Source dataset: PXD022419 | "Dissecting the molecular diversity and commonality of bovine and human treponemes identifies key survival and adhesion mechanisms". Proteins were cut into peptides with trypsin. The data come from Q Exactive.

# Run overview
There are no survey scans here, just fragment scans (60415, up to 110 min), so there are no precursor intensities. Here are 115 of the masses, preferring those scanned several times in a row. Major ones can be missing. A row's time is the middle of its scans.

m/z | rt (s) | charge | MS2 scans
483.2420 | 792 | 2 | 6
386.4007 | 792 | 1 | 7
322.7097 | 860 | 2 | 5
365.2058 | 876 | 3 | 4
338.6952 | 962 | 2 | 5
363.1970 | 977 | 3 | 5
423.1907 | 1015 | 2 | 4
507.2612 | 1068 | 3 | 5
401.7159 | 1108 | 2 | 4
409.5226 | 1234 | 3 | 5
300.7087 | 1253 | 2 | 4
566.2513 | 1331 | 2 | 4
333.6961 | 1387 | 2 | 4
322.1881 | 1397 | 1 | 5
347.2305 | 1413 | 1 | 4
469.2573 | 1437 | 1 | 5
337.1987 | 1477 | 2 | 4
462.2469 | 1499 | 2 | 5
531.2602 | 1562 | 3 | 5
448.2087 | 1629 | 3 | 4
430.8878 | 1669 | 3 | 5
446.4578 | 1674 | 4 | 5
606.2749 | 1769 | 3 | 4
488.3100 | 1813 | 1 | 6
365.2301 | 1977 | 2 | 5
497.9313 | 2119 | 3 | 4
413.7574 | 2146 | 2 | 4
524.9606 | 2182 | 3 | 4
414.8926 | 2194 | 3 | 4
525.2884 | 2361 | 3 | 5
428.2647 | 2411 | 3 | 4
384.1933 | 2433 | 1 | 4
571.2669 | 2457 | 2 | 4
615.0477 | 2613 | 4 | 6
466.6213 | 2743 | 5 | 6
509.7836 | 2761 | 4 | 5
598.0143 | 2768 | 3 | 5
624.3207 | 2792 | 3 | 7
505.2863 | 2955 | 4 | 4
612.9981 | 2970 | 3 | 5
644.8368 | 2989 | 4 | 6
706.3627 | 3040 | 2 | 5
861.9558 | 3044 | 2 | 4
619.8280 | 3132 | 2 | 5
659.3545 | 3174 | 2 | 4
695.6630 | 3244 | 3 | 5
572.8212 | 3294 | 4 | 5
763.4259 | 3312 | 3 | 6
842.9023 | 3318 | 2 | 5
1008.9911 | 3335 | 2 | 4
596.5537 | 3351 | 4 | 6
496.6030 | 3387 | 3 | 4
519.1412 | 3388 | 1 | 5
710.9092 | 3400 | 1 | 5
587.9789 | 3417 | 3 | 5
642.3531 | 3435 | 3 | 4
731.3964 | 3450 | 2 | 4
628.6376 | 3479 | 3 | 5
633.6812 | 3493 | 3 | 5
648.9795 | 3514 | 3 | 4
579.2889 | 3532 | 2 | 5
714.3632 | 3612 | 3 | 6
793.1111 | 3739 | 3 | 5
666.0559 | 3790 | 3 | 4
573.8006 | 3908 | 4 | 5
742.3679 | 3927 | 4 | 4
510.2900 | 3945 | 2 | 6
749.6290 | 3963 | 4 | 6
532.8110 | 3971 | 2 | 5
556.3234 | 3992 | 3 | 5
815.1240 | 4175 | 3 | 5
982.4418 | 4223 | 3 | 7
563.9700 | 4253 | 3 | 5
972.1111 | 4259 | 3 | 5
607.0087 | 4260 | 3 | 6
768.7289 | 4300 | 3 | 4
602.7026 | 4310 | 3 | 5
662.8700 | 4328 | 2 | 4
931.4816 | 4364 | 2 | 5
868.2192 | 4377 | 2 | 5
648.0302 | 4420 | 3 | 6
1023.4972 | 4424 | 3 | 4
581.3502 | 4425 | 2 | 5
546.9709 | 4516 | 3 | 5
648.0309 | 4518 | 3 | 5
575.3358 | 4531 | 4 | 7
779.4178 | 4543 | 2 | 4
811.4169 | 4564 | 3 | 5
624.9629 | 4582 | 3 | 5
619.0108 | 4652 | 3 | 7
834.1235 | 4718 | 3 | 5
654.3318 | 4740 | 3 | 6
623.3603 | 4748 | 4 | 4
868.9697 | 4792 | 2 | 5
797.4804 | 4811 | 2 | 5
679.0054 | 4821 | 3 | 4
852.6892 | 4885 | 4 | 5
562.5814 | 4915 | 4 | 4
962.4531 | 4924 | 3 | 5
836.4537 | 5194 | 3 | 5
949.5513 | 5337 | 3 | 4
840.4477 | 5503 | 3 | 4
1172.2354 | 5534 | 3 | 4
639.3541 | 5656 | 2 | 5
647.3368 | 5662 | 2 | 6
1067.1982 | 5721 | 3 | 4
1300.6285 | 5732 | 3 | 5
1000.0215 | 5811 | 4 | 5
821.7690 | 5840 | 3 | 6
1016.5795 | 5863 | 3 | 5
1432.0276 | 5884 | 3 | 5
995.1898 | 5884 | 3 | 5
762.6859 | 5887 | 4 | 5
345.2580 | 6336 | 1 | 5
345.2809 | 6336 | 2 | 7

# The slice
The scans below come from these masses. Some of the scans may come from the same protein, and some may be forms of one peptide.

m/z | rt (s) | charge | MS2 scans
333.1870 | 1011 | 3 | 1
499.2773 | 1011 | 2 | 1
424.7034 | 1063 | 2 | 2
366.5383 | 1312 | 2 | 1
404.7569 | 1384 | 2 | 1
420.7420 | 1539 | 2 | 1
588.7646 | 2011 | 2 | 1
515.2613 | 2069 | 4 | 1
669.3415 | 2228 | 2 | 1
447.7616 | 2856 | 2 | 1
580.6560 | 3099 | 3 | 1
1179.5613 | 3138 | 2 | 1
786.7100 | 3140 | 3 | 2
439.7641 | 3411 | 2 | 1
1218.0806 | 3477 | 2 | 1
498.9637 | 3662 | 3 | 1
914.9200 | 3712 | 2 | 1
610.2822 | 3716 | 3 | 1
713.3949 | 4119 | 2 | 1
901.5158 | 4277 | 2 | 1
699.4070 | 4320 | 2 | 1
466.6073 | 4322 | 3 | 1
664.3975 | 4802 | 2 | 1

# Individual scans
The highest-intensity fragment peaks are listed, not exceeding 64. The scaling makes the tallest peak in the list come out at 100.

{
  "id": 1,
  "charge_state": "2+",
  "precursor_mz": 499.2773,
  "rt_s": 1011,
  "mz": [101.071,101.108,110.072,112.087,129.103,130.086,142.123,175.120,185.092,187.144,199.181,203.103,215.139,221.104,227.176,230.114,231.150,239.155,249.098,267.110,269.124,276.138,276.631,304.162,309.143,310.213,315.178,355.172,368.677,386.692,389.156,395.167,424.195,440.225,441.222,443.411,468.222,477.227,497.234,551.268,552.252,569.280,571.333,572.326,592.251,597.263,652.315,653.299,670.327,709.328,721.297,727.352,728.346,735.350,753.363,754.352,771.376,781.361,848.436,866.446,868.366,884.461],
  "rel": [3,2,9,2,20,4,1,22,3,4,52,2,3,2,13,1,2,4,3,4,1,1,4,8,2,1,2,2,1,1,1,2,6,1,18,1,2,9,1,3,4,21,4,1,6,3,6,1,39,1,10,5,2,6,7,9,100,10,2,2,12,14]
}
Best match: LLTTQHER [high, 99%]
Protein: Oxaloacetate decarboxylase beta chain 1 (oadB, A0A0B7GYH1, Treponema phagedenis)
Fragment ions:
771.376	y6
199.181	a2
670.327	y5
175.120	y1
569.280	y4
441.222	y3
884.461	y7
227.176	b2
754.352	y6-NH3
110.072	Imm-H
304.162	y2
753.363	y6-H2O
424.195	y3-NH3
652.315	y5-H2O
552.252	y4-NH3
267.110	HE internal
187.144	LT-CO internal
276.631	y4-NH3^2
185.092	TT-H2O internal
215.139	LT internal
249.098	HE-H2O internal
101.071	Imm-Q
551.268	y4-H2O
468.222	TTQH internal
395.167	QHE internal
112.087	Imm-R-NH3
866.446	y7-H2O
203.103	TT internal
276.138	y4-H2O^2
653.299	y5-NH3
230.114	TQ internal
310.213	b3-H2O
Probably mixed in: KFEDAC(+57.02)AR [z=2] - y4 477.227, y5 592.251, y6 721.297, y7 868.366

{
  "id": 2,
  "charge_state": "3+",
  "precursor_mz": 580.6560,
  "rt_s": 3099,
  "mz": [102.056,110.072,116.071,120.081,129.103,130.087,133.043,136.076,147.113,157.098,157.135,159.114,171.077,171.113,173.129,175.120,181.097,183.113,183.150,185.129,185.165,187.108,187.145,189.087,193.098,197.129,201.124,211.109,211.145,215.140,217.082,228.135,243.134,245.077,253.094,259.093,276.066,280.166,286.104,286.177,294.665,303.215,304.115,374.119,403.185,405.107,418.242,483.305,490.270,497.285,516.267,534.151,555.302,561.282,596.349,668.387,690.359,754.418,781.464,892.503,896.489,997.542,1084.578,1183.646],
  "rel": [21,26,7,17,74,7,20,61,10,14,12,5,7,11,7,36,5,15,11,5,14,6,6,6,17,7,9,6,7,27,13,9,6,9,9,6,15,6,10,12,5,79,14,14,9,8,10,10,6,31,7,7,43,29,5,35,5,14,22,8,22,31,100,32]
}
Best match: INPLIGSAGVSAVPM(+15.99)AAR [low, 60%]
Protein: Oxaloacetate decarboxylase beta chain 1 (oadB, A0A0B7GYH1, Treponema phagedenis), if the peptide is right
Fragment ions:
175.120	y1
497.285	y5-CH4SO
561.282	y5
754.418	y8-CH4SO
228.135	b2
211.109	b2-NH3
596.349	y6-CH4SO
Probably mixed in: GVLGYC(+57.02)DEEIVSTDIIHDKR [z=4] - b2 157.098, y2 303.215, y3 418.242, b5 490.270, y4 555.302, y5 668.387, y6 781.464, y7 896.489, y8 997.542, y9 1084.578, y10 1183.646

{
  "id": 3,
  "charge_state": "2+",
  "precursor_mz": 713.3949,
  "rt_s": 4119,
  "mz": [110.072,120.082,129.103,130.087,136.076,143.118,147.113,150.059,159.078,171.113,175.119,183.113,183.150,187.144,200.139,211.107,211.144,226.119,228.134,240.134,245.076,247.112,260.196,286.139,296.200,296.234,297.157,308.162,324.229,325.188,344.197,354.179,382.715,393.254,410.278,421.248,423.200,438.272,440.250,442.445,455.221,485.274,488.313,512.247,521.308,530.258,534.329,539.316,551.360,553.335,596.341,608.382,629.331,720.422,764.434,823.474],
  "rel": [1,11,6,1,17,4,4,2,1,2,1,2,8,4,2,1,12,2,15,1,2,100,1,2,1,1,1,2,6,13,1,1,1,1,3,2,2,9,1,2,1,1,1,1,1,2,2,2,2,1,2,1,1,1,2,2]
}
Best match: INPLIGSAGVSAVPM [high, 99%]
Protein: Oxaloacetate decarboxylase beta chain 1 (oadB, A0A0B7GYH1, Treponema phagedenis)
Fragment ions:
247.112	y2
228.134	b2
325.188	b3
211.144	PL internal
438.272	b4
183.150	PL-CO internal
324.229	PLI internal
143.118	IG-CO internal
410.278	a4
534.329	b5-NH3
171.113	IG internal
823.474	b9
150.059	y1
551.360	b5
308.162	b3-NH3
421.248	b4-NH3
200.139	a2
539.316	PLIGSA internal
211.107	b2-NH3
159.078	SA internal
608.382	b6

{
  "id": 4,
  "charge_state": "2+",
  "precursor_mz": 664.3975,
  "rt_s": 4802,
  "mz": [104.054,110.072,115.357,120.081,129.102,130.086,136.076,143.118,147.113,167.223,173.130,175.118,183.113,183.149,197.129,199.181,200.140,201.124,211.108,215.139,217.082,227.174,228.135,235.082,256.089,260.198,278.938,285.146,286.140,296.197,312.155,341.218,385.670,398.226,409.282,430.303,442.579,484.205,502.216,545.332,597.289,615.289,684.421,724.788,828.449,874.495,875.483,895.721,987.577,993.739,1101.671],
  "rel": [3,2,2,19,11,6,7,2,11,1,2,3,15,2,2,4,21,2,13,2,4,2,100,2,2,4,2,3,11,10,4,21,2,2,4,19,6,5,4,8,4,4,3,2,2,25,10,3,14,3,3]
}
Best match: INLISEIDGLLK [high, 99%]
Protein: Molybdopterin molybdenumtransferase (FUT82_13420, A0A0B7GRB2, Treponema phagedenis)
Fragment ions:
228.135	b2
874.495	y8
200.140	a2
341.218	b3
430.303	y4
183.113	IS-H2O internal
987.577	y9
211.108	b2-NH3
286.140	IDG internal
147.113	y1
129.102	y1-H2O
545.332	y5
130.086	y1-NH3
260.198	y2
199.181	LI-CO internal
217.082	SE internal
227.174	LI internal
201.124	IS internal
173.130	IS-CO internal

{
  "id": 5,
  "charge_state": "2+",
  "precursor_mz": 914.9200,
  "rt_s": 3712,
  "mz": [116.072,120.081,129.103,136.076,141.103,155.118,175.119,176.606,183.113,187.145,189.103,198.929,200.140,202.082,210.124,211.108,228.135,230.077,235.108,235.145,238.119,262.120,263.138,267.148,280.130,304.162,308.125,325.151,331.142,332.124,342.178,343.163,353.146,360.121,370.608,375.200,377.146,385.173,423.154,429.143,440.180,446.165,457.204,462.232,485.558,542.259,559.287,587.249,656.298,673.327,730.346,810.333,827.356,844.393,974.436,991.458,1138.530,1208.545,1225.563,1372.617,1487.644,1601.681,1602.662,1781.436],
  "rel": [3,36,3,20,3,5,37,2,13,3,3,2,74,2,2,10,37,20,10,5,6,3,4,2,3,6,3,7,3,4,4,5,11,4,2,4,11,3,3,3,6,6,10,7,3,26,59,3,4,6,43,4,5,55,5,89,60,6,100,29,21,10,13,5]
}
Best match: NLNDFSFFNGNPSAER [high, 99%]
Protein: 6-carboxy-5,6,7,8-tetrahydropterin synthase (queD, A0A0B7GTC4, Treponema phagedenis)
Fragment ions:
1225.563	y11
991.458	y9
200.140	a2
1138.530	y10
559.287	y5
844.393	y8
730.346	y7
228.135	b2
175.119	y1
120.081	Imm-F
1372.617	y12
542.259	y5-NH3
1487.644	y13
230.077	ND internal
377.146	NDF internal
211.108	b2-NH3
235.108	FS internal
457.204	b4
462.232	y4
325.151	b3-NH3
304.162	y2
673.327	y6
440.180	b4-NH3
1208.545	y11-NH3
343.163	LND internal
974.436	y9-NH3
375.200	y3
342.178	b3
656.298	y6-NH3
262.120	FN internal
587.249	b5-NH3
385.173	PSAE internal
210.124	b2-H2O
202.082	ND-CO internal

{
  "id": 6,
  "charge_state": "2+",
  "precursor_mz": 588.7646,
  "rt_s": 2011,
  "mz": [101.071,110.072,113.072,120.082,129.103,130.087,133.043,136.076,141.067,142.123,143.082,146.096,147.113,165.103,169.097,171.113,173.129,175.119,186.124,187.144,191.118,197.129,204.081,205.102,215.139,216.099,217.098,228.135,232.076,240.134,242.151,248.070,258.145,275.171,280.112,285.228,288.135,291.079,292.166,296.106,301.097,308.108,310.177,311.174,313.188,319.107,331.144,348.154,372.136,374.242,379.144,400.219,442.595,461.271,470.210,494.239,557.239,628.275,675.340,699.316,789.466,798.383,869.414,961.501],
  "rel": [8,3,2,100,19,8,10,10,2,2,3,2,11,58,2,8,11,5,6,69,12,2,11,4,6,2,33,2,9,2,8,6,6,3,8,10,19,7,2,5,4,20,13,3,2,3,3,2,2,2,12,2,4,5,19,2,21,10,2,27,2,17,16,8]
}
Best match: FC(+57.02)AVAASC(+57.02)YK [high, 99%]
Protein: Putative L-ribulose-5-phosphate 4-epimerase (TPHV1_80108, A0A0B7H281, Treponema phagedenis)
Fragment ions:
120.082	Imm-F
699.316	y6
557.239	y4
308.108	b2
470.210	y3
129.103	y1-H2O
798.383	y7
869.414	y8
310.177	y2
379.144	b3
147.113	y1
204.081	C(+57.02)A-CO internal
628.275	y5
133.043	Imm-C(cam)
136.076	Imm-Y
232.076	C(+57.02)A internal
130.087	y1-NH3
171.113	AV internal
242.151	AVA internal
280.112	a2
248.070	SC(+57.02) internal
301.097	ASC(+57.02)-H2O internal
319.107	ASC(+57.02) internal
331.144	C(+57.02)AV internal
143.082	AA internal
292.166	y2-H2O
313.188	AVAA internal

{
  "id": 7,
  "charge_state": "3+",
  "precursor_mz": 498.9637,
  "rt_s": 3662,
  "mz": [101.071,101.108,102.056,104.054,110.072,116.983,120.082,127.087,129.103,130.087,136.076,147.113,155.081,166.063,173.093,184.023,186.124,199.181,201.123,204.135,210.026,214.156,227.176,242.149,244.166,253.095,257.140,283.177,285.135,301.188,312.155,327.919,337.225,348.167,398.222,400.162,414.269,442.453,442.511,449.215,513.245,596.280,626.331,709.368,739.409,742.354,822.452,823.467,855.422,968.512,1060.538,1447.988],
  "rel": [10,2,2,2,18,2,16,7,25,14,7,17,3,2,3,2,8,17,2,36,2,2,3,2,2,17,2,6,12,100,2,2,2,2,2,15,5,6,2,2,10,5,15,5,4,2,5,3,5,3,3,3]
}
Best match: ILFHDLTQIIPGK [high, 99%]
Protein: Molybdopterin molybdenumtransferase (FUT82_13420, A0A0B7GRB2, Treponema phagedenis)
Fragment ions:
301.188	y3
204.135	y2
129.103	y1-H2O
110.072	Imm-H
147.113	y1
253.095	HD internal
199.181	a2
120.082	Imm-F
400.162	FHD internal
626.331	b5
130.087	y1-NH3
285.135	FH internal
513.245	LFHD internal
101.071	Imm-Q
186.124	y2-H2O
127.087	PG-CO internal
283.177	y3-H2O
414.269	y4
822.452	b7-H2O
739.409	b6
227.176	b2
155.081	PG internal
257.140	FH-CO internal
398.222	LFH internal
242.149	QI internal
101.108	Imm-K
214.156	QI-CO internal

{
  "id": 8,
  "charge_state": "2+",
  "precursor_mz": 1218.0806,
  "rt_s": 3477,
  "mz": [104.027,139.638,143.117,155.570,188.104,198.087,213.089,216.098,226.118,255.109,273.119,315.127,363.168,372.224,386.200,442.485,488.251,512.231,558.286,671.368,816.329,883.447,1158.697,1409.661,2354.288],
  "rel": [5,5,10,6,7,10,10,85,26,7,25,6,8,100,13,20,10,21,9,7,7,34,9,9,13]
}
Best match: NTGIQSFITGQEEM(+15.99)PDIADPQK [fairly high, 90%]
Protein: Oxaloacetate decarboxylase beta chain 1 (oadB, A0A0B7GYH1, Treponema phagedenis)
Fragment ions:
372.224	y3
216.098	b2
883.447	y8
226.118	PQ internal
273.119	b3
512.231	PDIAD internal
386.200	b4
213.089	PD internal
198.087	b2-H2O
558.286	y5
363.168	QSF internal
188.104	a2
671.368	y6
255.109	b3-H2O
315.127	GQE internal

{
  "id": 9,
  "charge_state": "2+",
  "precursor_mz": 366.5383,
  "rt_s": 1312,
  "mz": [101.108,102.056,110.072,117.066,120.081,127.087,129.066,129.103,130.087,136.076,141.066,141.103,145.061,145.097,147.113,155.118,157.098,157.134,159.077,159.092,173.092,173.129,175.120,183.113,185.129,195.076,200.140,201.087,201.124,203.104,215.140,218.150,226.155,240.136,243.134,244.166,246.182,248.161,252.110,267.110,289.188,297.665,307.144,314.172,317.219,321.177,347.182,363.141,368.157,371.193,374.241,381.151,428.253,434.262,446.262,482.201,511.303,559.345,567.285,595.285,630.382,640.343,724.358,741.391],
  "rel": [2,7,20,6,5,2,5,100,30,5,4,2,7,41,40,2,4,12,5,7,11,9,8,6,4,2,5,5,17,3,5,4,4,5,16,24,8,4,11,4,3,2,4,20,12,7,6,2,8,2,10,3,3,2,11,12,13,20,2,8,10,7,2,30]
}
Best match: none found

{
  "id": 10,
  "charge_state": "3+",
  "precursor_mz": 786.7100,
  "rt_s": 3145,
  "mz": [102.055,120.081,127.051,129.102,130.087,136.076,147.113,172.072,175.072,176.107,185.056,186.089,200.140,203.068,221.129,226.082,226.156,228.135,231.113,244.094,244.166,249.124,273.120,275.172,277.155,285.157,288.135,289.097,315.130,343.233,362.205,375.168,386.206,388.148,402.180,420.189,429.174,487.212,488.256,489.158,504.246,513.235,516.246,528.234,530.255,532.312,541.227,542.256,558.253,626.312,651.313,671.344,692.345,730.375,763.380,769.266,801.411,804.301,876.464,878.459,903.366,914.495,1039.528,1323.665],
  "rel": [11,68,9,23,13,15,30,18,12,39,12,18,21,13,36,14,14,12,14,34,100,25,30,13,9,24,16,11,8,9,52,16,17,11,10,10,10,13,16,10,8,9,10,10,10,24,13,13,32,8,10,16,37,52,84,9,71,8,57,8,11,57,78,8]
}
Best match: DSGNDESVVANENIIAGSENVPK [fairly high, 90%]
Protein: Oxaloacetate decarboxylase beta chain 1 (oadB, A0A0B7GYH1, Treponema phagedenis)
Fragment ions:
244.166	y2
801.411	y8
914.495	y9
730.375	y7
147.113	y1
285.157	VAN internal
129.102	y1-H2O
226.156	y2-H2O
130.087	y1-NH3
203.068	b2
185.056	b2-H2O
175.072	a2
388.148	GSEN internal
903.366	b9
102.055	Imm-E
489.158	b5
429.174	ANEN internal
343.233	y3
315.130	ANE internal
804.301	b8

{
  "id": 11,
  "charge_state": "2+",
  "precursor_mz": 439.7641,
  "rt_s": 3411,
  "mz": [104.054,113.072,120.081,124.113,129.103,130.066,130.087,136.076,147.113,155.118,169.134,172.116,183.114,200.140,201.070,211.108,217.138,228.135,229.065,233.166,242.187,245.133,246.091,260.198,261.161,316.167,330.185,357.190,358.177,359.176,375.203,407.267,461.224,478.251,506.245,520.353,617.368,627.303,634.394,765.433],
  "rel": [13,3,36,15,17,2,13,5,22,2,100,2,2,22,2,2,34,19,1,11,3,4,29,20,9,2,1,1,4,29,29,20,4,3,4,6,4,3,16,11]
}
Best match: LMNLFLK [medium, 75%]; or IMNLFLK [very low, 25%]
Protein: Oxaloacetate decarboxylase beta chain 1 (oadB, A0A0B7GYH1, Treponema phagedenis)
Fragment ions for the leading candidate:
120.081	Imm-F
217.138	a2
246.091	MN internal
359.176	b3
375.203	NLF internal
147.113	y1
200.140	NL-CO internal
260.198	y2
407.267	y3
228.135	NL internal
129.103	y1-H2O
634.394	y5
104.054	Imm-M
130.087	y1-NH3
233.166	LF-CO internal
765.433	y6
261.161	LF internal
520.353	y4
506.245	MNLF internal
245.133	b2
617.368	y5-NH3
242.187	y2-H2O

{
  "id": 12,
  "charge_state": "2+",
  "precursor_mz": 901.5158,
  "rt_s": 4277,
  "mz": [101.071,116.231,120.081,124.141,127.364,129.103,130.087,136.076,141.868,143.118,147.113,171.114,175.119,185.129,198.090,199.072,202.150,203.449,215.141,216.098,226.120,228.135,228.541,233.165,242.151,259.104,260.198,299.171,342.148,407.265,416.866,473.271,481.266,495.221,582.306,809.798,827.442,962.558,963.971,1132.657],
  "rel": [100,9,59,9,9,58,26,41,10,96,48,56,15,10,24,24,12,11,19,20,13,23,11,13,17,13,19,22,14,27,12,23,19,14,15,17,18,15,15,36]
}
Best match: GLQSGNIAVNLQSIFIK [fairly high, 90%]
Protein: Putative L-ribulose-5-phosphate 4-epimerase (TPHV1_80108, A0A0B7H281, Treponema phagedenis)
Fragment ions:
101.071	Imm-Q
143.118	a2
120.081	Imm-F
129.103	y1-H2O
171.114	b2
147.113	y1
1132.657	y10
407.265	y3
130.087	y1-NH3
473.271	y8-NH3^2
228.135	NI internal
299.171	b3
216.098	QS internal
260.198	y2
242.151	LQ internal
962.558	y8
259.104	SGN internal
185.129	IA internal

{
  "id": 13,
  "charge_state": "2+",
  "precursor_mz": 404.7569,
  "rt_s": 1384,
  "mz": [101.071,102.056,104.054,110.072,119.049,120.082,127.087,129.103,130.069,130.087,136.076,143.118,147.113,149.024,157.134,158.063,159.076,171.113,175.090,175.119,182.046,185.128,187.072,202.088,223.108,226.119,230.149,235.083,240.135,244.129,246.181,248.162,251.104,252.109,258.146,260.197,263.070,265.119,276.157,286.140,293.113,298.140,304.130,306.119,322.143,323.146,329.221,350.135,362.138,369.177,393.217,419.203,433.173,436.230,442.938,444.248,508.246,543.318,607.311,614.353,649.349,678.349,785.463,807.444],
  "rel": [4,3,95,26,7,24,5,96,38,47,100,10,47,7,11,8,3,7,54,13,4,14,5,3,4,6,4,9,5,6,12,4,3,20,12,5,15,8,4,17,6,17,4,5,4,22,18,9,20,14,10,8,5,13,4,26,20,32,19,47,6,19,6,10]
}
Best match: NHALIIK [fairly high, 95%]
Protein: Putative L-ribulose-5-phosphate 4-epimerase (TPHV1_80108, A0A0B7H281, Treponema phagedenis)
Fragment ions:
129.103	y1-H2O
130.087	y1-NH3
147.113	y1
110.072	Imm-H
323.146	b3
252.109	b2
436.230	b4
235.083	b2-NH3
419.203	b4-NH3
306.119	b3-NH3
260.197	y2

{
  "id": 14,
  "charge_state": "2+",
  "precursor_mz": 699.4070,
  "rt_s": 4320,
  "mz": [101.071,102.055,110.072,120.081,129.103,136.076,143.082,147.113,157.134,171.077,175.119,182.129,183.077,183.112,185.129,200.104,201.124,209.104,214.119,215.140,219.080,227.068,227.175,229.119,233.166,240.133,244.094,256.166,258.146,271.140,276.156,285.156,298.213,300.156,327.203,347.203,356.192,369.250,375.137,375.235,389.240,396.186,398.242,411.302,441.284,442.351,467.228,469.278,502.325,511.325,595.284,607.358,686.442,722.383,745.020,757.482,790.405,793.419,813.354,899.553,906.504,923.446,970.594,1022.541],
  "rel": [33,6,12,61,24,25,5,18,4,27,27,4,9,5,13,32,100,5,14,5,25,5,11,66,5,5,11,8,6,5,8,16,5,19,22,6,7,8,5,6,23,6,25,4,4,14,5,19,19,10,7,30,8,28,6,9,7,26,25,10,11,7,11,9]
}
Best match: DLAQAAAAALILEK [high, 99%]
Protein: Putative L-ribulose-5-phosphate 4-epimerase (TPHV1_80108, A0A0B7H281, Treponema phagedenis)
Fragment ions:
201.124	a2
229.119	b2
101.071	Imm-Q
129.103	y1-H2O
389.240	y3
327.203	AAAL internal
502.325	y4
300.156	b3
147.113	y1
285.156	AAAA internal
214.119	AAA internal
970.594	y10
899.553	y9
757.482	y7
369.250	AALI internal
256.166	AAL internal
686.442	y6
276.156	y2
258.146	y2-H2O
102.055	Imm-E
298.213	ALI internal
271.140	AQA internal
Probably mixed in: DMQDLADFIATR [z=2] - y1 175.119, y3 347.203, b3 375.137, y5 607.358, y6 722.383, y7 793.419, y8 906.504

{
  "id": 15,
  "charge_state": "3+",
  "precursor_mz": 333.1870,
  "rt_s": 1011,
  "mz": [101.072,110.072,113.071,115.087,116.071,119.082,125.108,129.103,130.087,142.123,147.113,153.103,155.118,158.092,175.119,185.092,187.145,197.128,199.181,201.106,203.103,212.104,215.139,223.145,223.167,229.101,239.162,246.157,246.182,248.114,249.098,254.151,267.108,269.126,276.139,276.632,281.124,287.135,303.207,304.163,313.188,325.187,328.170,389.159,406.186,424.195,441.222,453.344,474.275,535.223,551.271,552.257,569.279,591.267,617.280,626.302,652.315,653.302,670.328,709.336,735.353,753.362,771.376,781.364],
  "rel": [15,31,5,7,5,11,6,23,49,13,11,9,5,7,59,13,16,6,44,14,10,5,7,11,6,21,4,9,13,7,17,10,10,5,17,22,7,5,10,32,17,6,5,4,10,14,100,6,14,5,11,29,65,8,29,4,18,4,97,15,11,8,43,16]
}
The same neutral mass as scan 1, at another charge and at about the same time. The peaks in common include scan 1's y1, y2, y3, y4, y5 and y6.
Best match: LLTTQHER [high, 99%]
Protein: Oxaloacetate decarboxylase beta chain 1 (oadB, A0A0B7GYH1, Treponema phagedenis)
Fragment ions:
441.222	y3
670.328	y5
569.279	y4
175.119	y1
199.181	a2
771.376	y6
304.163	y2
110.072	Imm-H
552.257	y4-NH3
276.632	y4-NH3^2
652.315	y5-H2O
276.139	y4-H2O^2
249.098	HE-H2O internal
187.145	LT-CO internal
101.072	Imm-Q
424.195	y3-NH3
185.092	TT-H2O internal
551.271	y4-H2O
267.108	HE internal
203.103	TT internal
753.362	y6-H2O
158.092	y1-NH3
215.139	LT internal
197.128	LT-H2O internal
287.135	y2-NH3
653.302	y5-NH3

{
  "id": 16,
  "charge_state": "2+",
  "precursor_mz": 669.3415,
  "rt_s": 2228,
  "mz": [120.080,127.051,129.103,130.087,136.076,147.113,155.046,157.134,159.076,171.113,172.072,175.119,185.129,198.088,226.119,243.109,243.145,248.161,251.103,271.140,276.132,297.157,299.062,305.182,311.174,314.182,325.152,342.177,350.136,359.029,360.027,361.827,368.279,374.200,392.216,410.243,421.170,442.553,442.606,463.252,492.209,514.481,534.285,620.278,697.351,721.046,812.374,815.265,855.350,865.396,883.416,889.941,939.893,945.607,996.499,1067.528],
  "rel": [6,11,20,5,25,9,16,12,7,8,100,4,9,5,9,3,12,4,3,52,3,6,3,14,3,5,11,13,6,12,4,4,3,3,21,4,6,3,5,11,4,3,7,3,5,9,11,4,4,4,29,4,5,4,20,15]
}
Best match: GNVAIADYAASGTK [high, 99%]
Protein: Putative L-ribulose-5-phosphate 4-epimerase (TPHV1_80108, A0A0B7H281, Treponema phagedenis)
Fragment ions:
172.072	b2
271.140	b3
883.416	y9
136.076	Imm-Y
392.216	y4
996.499	y10
129.103	y1-H2O
155.046	b2-NH3
1067.528	y11
305.182	y3
342.177	b4
243.145	a3
157.134	AI-CO internal
812.374	y8
325.152	b4-NH3
463.252	y5
147.113	y1
185.129	AI internal
171.113	VA internal
534.285	y6
159.076	AS internal
350.136	ADY internal
421.170	ADYA internal
697.351	y7
130.087	y1-NH3
314.182	a4
248.161	y2
865.396	y9-H2O
374.200	y4-H2O

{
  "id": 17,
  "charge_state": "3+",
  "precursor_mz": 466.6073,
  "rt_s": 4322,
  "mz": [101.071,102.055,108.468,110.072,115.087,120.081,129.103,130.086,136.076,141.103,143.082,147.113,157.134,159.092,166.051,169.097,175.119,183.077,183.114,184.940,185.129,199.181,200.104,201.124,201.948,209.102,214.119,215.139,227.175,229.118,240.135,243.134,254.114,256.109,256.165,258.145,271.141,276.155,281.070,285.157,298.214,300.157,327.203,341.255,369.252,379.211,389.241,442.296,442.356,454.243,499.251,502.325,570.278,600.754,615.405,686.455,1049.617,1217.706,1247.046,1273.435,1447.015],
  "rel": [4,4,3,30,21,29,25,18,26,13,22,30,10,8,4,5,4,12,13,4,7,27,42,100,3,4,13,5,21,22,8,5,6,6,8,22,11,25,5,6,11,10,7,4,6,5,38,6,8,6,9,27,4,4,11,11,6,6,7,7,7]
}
The same neutral mass as scan 14, in a different charge state and at about the same time. Shared peaks include scan 14's b2, b3, y1, y2, y3, y4 and y6.
Best match: DLAQAAAAALILEK [high, 99%]
Protein: Putative L-ribulose-5-phosphate 4-epimerase (TPHV1_80108, A0A0B7H281, Treponema phagedenis)
Fragment ions:
201.124	a2
389.241	y3
147.113	y1
502.325	y4
129.103	y1-H2O
276.155	y2
258.145	y2-H2O
229.118	b2
130.086	y1-NH3
214.119	AAA internal
615.405	y5
686.455	y6
298.214	ALI internal
271.141	AQA internal
300.157	b3
499.251	b5
256.165	AAL internal
327.203	AAAL internal
369.252	AALI internal
285.157	AAAA internal
570.278	b6
101.071	Imm-Q
102.055	Imm-E

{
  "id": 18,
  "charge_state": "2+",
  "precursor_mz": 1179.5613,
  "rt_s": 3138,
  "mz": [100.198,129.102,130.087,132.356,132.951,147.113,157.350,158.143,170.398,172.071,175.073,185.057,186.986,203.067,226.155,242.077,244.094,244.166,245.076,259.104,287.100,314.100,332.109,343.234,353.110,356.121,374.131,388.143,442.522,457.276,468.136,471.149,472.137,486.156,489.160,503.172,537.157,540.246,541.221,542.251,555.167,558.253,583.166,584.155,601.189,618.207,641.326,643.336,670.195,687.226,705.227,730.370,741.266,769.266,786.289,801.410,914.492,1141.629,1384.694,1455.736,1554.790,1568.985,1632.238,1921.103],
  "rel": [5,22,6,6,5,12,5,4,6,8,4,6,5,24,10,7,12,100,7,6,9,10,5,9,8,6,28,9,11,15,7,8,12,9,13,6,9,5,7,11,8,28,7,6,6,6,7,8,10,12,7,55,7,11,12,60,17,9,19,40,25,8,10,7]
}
The same neutral mass as scan 10, in a different charge state and at about the same time. Shared peaks include scan 10's b2, b5, y1, y2, y3, y7, y8 and y9.
Best match: DSGNDESVVANENIIAGSENVPK [high, 99%]
Protein: Oxaloacetate decarboxylase beta chain 1 (oadB, A0A0B7GYH1, Treponema phagedenis)
Fragment ions:
244.166	y2
801.410	y8
730.370	y7
1455.736	y14
374.131	b4
1554.790	y15
203.067	b2
129.102	y1-H2O
1384.694	y13
914.492	y9
457.276	y4
489.160	b5
472.137	b5-NH3
147.113	y1
687.226	b7-H2O
786.289	b8-H2O
244.094	NE internal
314.100	DES-H2O internal
226.155	y2-H2O
343.234	y3
1141.629	y11
287.100	GND internal
388.143	GSEN internal
471.149	b5-H2O
172.071	GN internal
705.227	b7
245.076	DE internal
242.077	b3-H2O
259.104	SGN internal
130.087	y1-NH3
618.207	b6
185.057	b2-H2O
356.121	b4-H2O
332.109	DES internal
175.073	a2

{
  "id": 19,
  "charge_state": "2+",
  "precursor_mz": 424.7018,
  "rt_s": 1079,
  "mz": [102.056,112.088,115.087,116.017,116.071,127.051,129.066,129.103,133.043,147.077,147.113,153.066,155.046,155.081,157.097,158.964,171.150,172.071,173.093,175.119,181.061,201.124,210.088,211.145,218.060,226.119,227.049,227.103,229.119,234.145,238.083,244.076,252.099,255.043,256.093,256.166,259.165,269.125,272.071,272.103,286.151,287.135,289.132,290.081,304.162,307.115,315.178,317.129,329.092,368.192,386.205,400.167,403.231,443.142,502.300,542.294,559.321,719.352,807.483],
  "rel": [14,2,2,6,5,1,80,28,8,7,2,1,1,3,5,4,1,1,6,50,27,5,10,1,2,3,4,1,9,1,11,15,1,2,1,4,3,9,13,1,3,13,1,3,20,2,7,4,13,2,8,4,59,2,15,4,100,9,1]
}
Best match: EC(+57.02)GVVER [high, 99%]
Protein: Oxaloacetate decarboxylase beta chain 1 (oadB, A0A0B7GYH1, Treponema phagedenis)
Fragment ions:
559.321	y5
403.231	y3
175.119	y1
129.103	GV-CO internal
304.162	y2
502.300	y4
102.056	a1
272.071	b2-H2O
329.092	b3-H2O
287.135	y2-NH3
229.119	VE internal
719.352	y6
133.043	Imm-C(cam)
386.205	y3-NH3
201.124	VE-CO internal
157.097	GV internal
256.166	GVV internal
317.129	C(+57.02)GV internal
542.294	y5-NH3
290.081	b2
286.151	y2-H2O
218.060	C(+57.02)G internal
112.088	Imm-R-NH3

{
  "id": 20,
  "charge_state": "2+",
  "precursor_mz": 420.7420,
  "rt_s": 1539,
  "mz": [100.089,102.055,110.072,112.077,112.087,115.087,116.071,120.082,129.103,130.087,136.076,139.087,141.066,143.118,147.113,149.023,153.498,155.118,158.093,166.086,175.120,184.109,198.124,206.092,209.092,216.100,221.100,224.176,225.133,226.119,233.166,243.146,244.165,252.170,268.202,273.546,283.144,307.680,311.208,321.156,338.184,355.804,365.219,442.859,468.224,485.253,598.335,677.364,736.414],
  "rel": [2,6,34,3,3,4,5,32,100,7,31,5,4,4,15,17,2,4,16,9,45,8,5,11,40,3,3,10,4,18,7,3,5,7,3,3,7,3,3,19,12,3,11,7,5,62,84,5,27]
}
Best match: KGGLFYR [fairly high, 95%]
Protein: Uncharacterized protein (TPE_2281, S5ZWJ1, Treponema pedis)
Fragment ions:
598.335	y4
485.253	y3
175.120	y1
120.082	Imm-F
136.076	Imm-Y
321.156	y2-NH3
226.119	b3-NH3
158.093	y1-NH3
338.184	y2
468.224	y3-NH3
225.133	b3-H2O
112.087	Imm-R-NH3
243.146	b3

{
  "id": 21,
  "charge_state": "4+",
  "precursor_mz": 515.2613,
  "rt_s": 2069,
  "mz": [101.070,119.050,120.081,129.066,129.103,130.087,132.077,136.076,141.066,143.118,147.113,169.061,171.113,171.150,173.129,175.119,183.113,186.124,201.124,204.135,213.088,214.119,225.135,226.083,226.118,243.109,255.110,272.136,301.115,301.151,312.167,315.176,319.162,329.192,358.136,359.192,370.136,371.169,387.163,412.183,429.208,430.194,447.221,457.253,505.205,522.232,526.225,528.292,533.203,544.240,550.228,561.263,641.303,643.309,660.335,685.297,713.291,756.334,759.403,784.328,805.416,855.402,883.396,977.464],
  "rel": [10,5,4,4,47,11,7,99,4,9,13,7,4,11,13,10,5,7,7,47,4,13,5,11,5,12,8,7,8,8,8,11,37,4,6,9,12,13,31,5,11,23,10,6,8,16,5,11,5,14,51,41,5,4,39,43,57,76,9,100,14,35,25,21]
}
Best match: unidentified

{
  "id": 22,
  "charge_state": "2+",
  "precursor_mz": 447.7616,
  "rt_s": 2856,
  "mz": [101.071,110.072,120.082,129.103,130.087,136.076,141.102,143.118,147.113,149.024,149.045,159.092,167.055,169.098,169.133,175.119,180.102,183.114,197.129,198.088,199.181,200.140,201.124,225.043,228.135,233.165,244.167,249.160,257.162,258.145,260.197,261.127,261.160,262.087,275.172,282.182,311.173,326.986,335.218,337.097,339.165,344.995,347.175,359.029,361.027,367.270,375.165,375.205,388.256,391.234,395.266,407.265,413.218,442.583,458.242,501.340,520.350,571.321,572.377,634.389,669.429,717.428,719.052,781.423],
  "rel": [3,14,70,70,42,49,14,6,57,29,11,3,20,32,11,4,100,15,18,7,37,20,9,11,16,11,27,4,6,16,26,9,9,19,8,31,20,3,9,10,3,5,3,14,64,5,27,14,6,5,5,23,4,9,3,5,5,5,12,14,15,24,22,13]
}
Best match: LM(+15.99)NLFLK [medium, 75%]; or IM(+15.99)NLFLK [very low, 25%]
Protein: Oxaloacetate decarboxylase beta chain 1 (oadB, A0A0B7GYH1, Treponema phagedenis)
Fragment ions for the leading candidate:
120.082	Imm-F
129.103	y1-H2O
147.113	y1
130.087	y1-NH3
375.165	b3
260.197	y2
717.428	y6-CH4SO
407.265	y3
311.173	b3-CH4SO
197.129	b2-CH4SO
375.205	NLF internal
634.389	y5
781.423	y6
261.127	b2
571.321	b5-CH4SO
520.350	y4
347.175	a3
Probably mixed in: LIPALLQK [z=2] - y2 275.172, y3 388.256, b4 395.266, y4 501.340, y5 572.377, y6 669.429

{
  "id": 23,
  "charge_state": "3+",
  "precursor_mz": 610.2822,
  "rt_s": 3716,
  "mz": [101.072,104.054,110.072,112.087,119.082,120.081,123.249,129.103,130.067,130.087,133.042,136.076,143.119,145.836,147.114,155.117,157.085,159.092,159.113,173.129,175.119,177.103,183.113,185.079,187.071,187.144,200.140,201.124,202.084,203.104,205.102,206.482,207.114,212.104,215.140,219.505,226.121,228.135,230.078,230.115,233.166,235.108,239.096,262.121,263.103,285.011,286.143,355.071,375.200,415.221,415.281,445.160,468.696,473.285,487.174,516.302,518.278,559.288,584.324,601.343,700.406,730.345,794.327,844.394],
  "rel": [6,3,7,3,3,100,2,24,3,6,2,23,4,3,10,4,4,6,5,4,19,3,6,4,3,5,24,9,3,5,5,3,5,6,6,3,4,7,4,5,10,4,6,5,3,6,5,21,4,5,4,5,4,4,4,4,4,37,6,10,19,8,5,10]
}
Same neutral mass as scan 5, at another charge and at about the same time. Recurring here: scan 5's b2, y1, y3, y5, y7 and y8.
Best match: NLNDFSFFNGNPSAER [fairly high, 90%]
Protein: 6-carboxy-5,6,7,8-tetrahydropterin synthase (queD, A0A0B7GTC4, Treponema phagedenis)
Fragment ions:
120.081	Imm-F
559.288	y5
200.140	a2
175.119	y1
844.394	y8
730.345	y7
228.135	b2
375.200	y3
112.087	Imm-R-NH3

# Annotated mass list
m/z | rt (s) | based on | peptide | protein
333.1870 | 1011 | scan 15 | LLTTQHER | oadB
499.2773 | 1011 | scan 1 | LLTTQHER | oadB
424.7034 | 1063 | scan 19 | EC(+57.02)GVVER | oadB
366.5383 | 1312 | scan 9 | not assigned | -
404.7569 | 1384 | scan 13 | NHALIIK | Putative L-ribulose-5-phosphate 4-epimerase (A0A0B7H281)
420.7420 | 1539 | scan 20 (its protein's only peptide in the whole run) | KGGLFYR | Uncharacterized protein (S5ZWJ1) (rests on one peptide)
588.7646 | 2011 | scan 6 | FC(+57.02)AVAASC(+57.02)YK | Putative L-ribulose-5-phosphate 4-epimerase (A0A0B7H281)
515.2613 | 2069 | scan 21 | not assigned | -
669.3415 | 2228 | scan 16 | GNVAIADYAASGTK | Putative L-ribulose-5-phosphate 4-epimerase (A0A0B7H281)
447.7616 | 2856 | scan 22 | LM(+15.99)NLFLK (I or L uncertain) | oadB
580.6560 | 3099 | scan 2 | INPLIGSAGVSAVPM(+15.99)AAR (uncertain) | oadB, if the peptide is right
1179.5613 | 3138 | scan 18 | DSGNDESVVANENIIAGSENVPK | oadB
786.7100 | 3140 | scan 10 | DSGNDESVVANENIIAGSENVPK | oadB
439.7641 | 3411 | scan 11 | LMNLFLK (I or L uncertain) | oadB
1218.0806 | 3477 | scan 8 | NTGIQSFITGQEEM(+15.99)PDIADPQK | oadB
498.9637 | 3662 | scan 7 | ILFHDLTQIIPGK | Molybdopterin molybdenumtransferase (A0A0B7GRB2)
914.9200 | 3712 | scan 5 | NLNDFSFFNGNPSAER | queD
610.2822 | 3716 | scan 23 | NLNDFSFFNGNPSAER | queD
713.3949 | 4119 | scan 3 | INPLIGSAGVSAVPM | oadB
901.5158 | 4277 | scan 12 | GLQSGNIAVNLQSIFIK | Putative L-ribulose-5-phosphate 4-epimerase (A0A0B7H281)
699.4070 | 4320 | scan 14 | DLAQAAAAALILEK | Putative L-ribulose-5-phosphate 4-epimerase (A0A0B7H281)
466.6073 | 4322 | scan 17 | DLAQAAAAALILEK | Putative L-ribulose-5-phosphate 4-epimerase (A0A0B7H281)
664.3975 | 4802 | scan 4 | INLISEIDGLLK | Molybdopterin molybdenumtransferase (A0A0B7GRB2)

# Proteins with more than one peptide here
- Scans 1, 3, 8, 10, 11, 15, 18, 19 and 22: 6 peptides of Oxaloacetate decarboxylase beta chain 1 (oadB, A0A0B7GYH1, Treponema phagedenis). These scans cover residues 38-60, 73-94, 271-278, 326-332, 391-397 and 400-414 of its 460 residues. Scan 2 may belong here too.
- Scans 4 and 7: 2 peptides of Molybdopterin molybdenumtransferase (FUT82_13420, A0A0B7GRB2, Treponema phagedenis). These scans cover residues 13-25 and 91-102 of its 323 residues.
- Scans 6, 12, 13, 14, 16 and 17: 5 peptides of Putative L-ribulose-5-phosphate 4-epimerase (TPHV1_80108, A0A0B7H281, Treponema phagedenis). These scans cover residues 15-31, 89-98, 133-139, 153-166 and 342-355 of its 412 residues.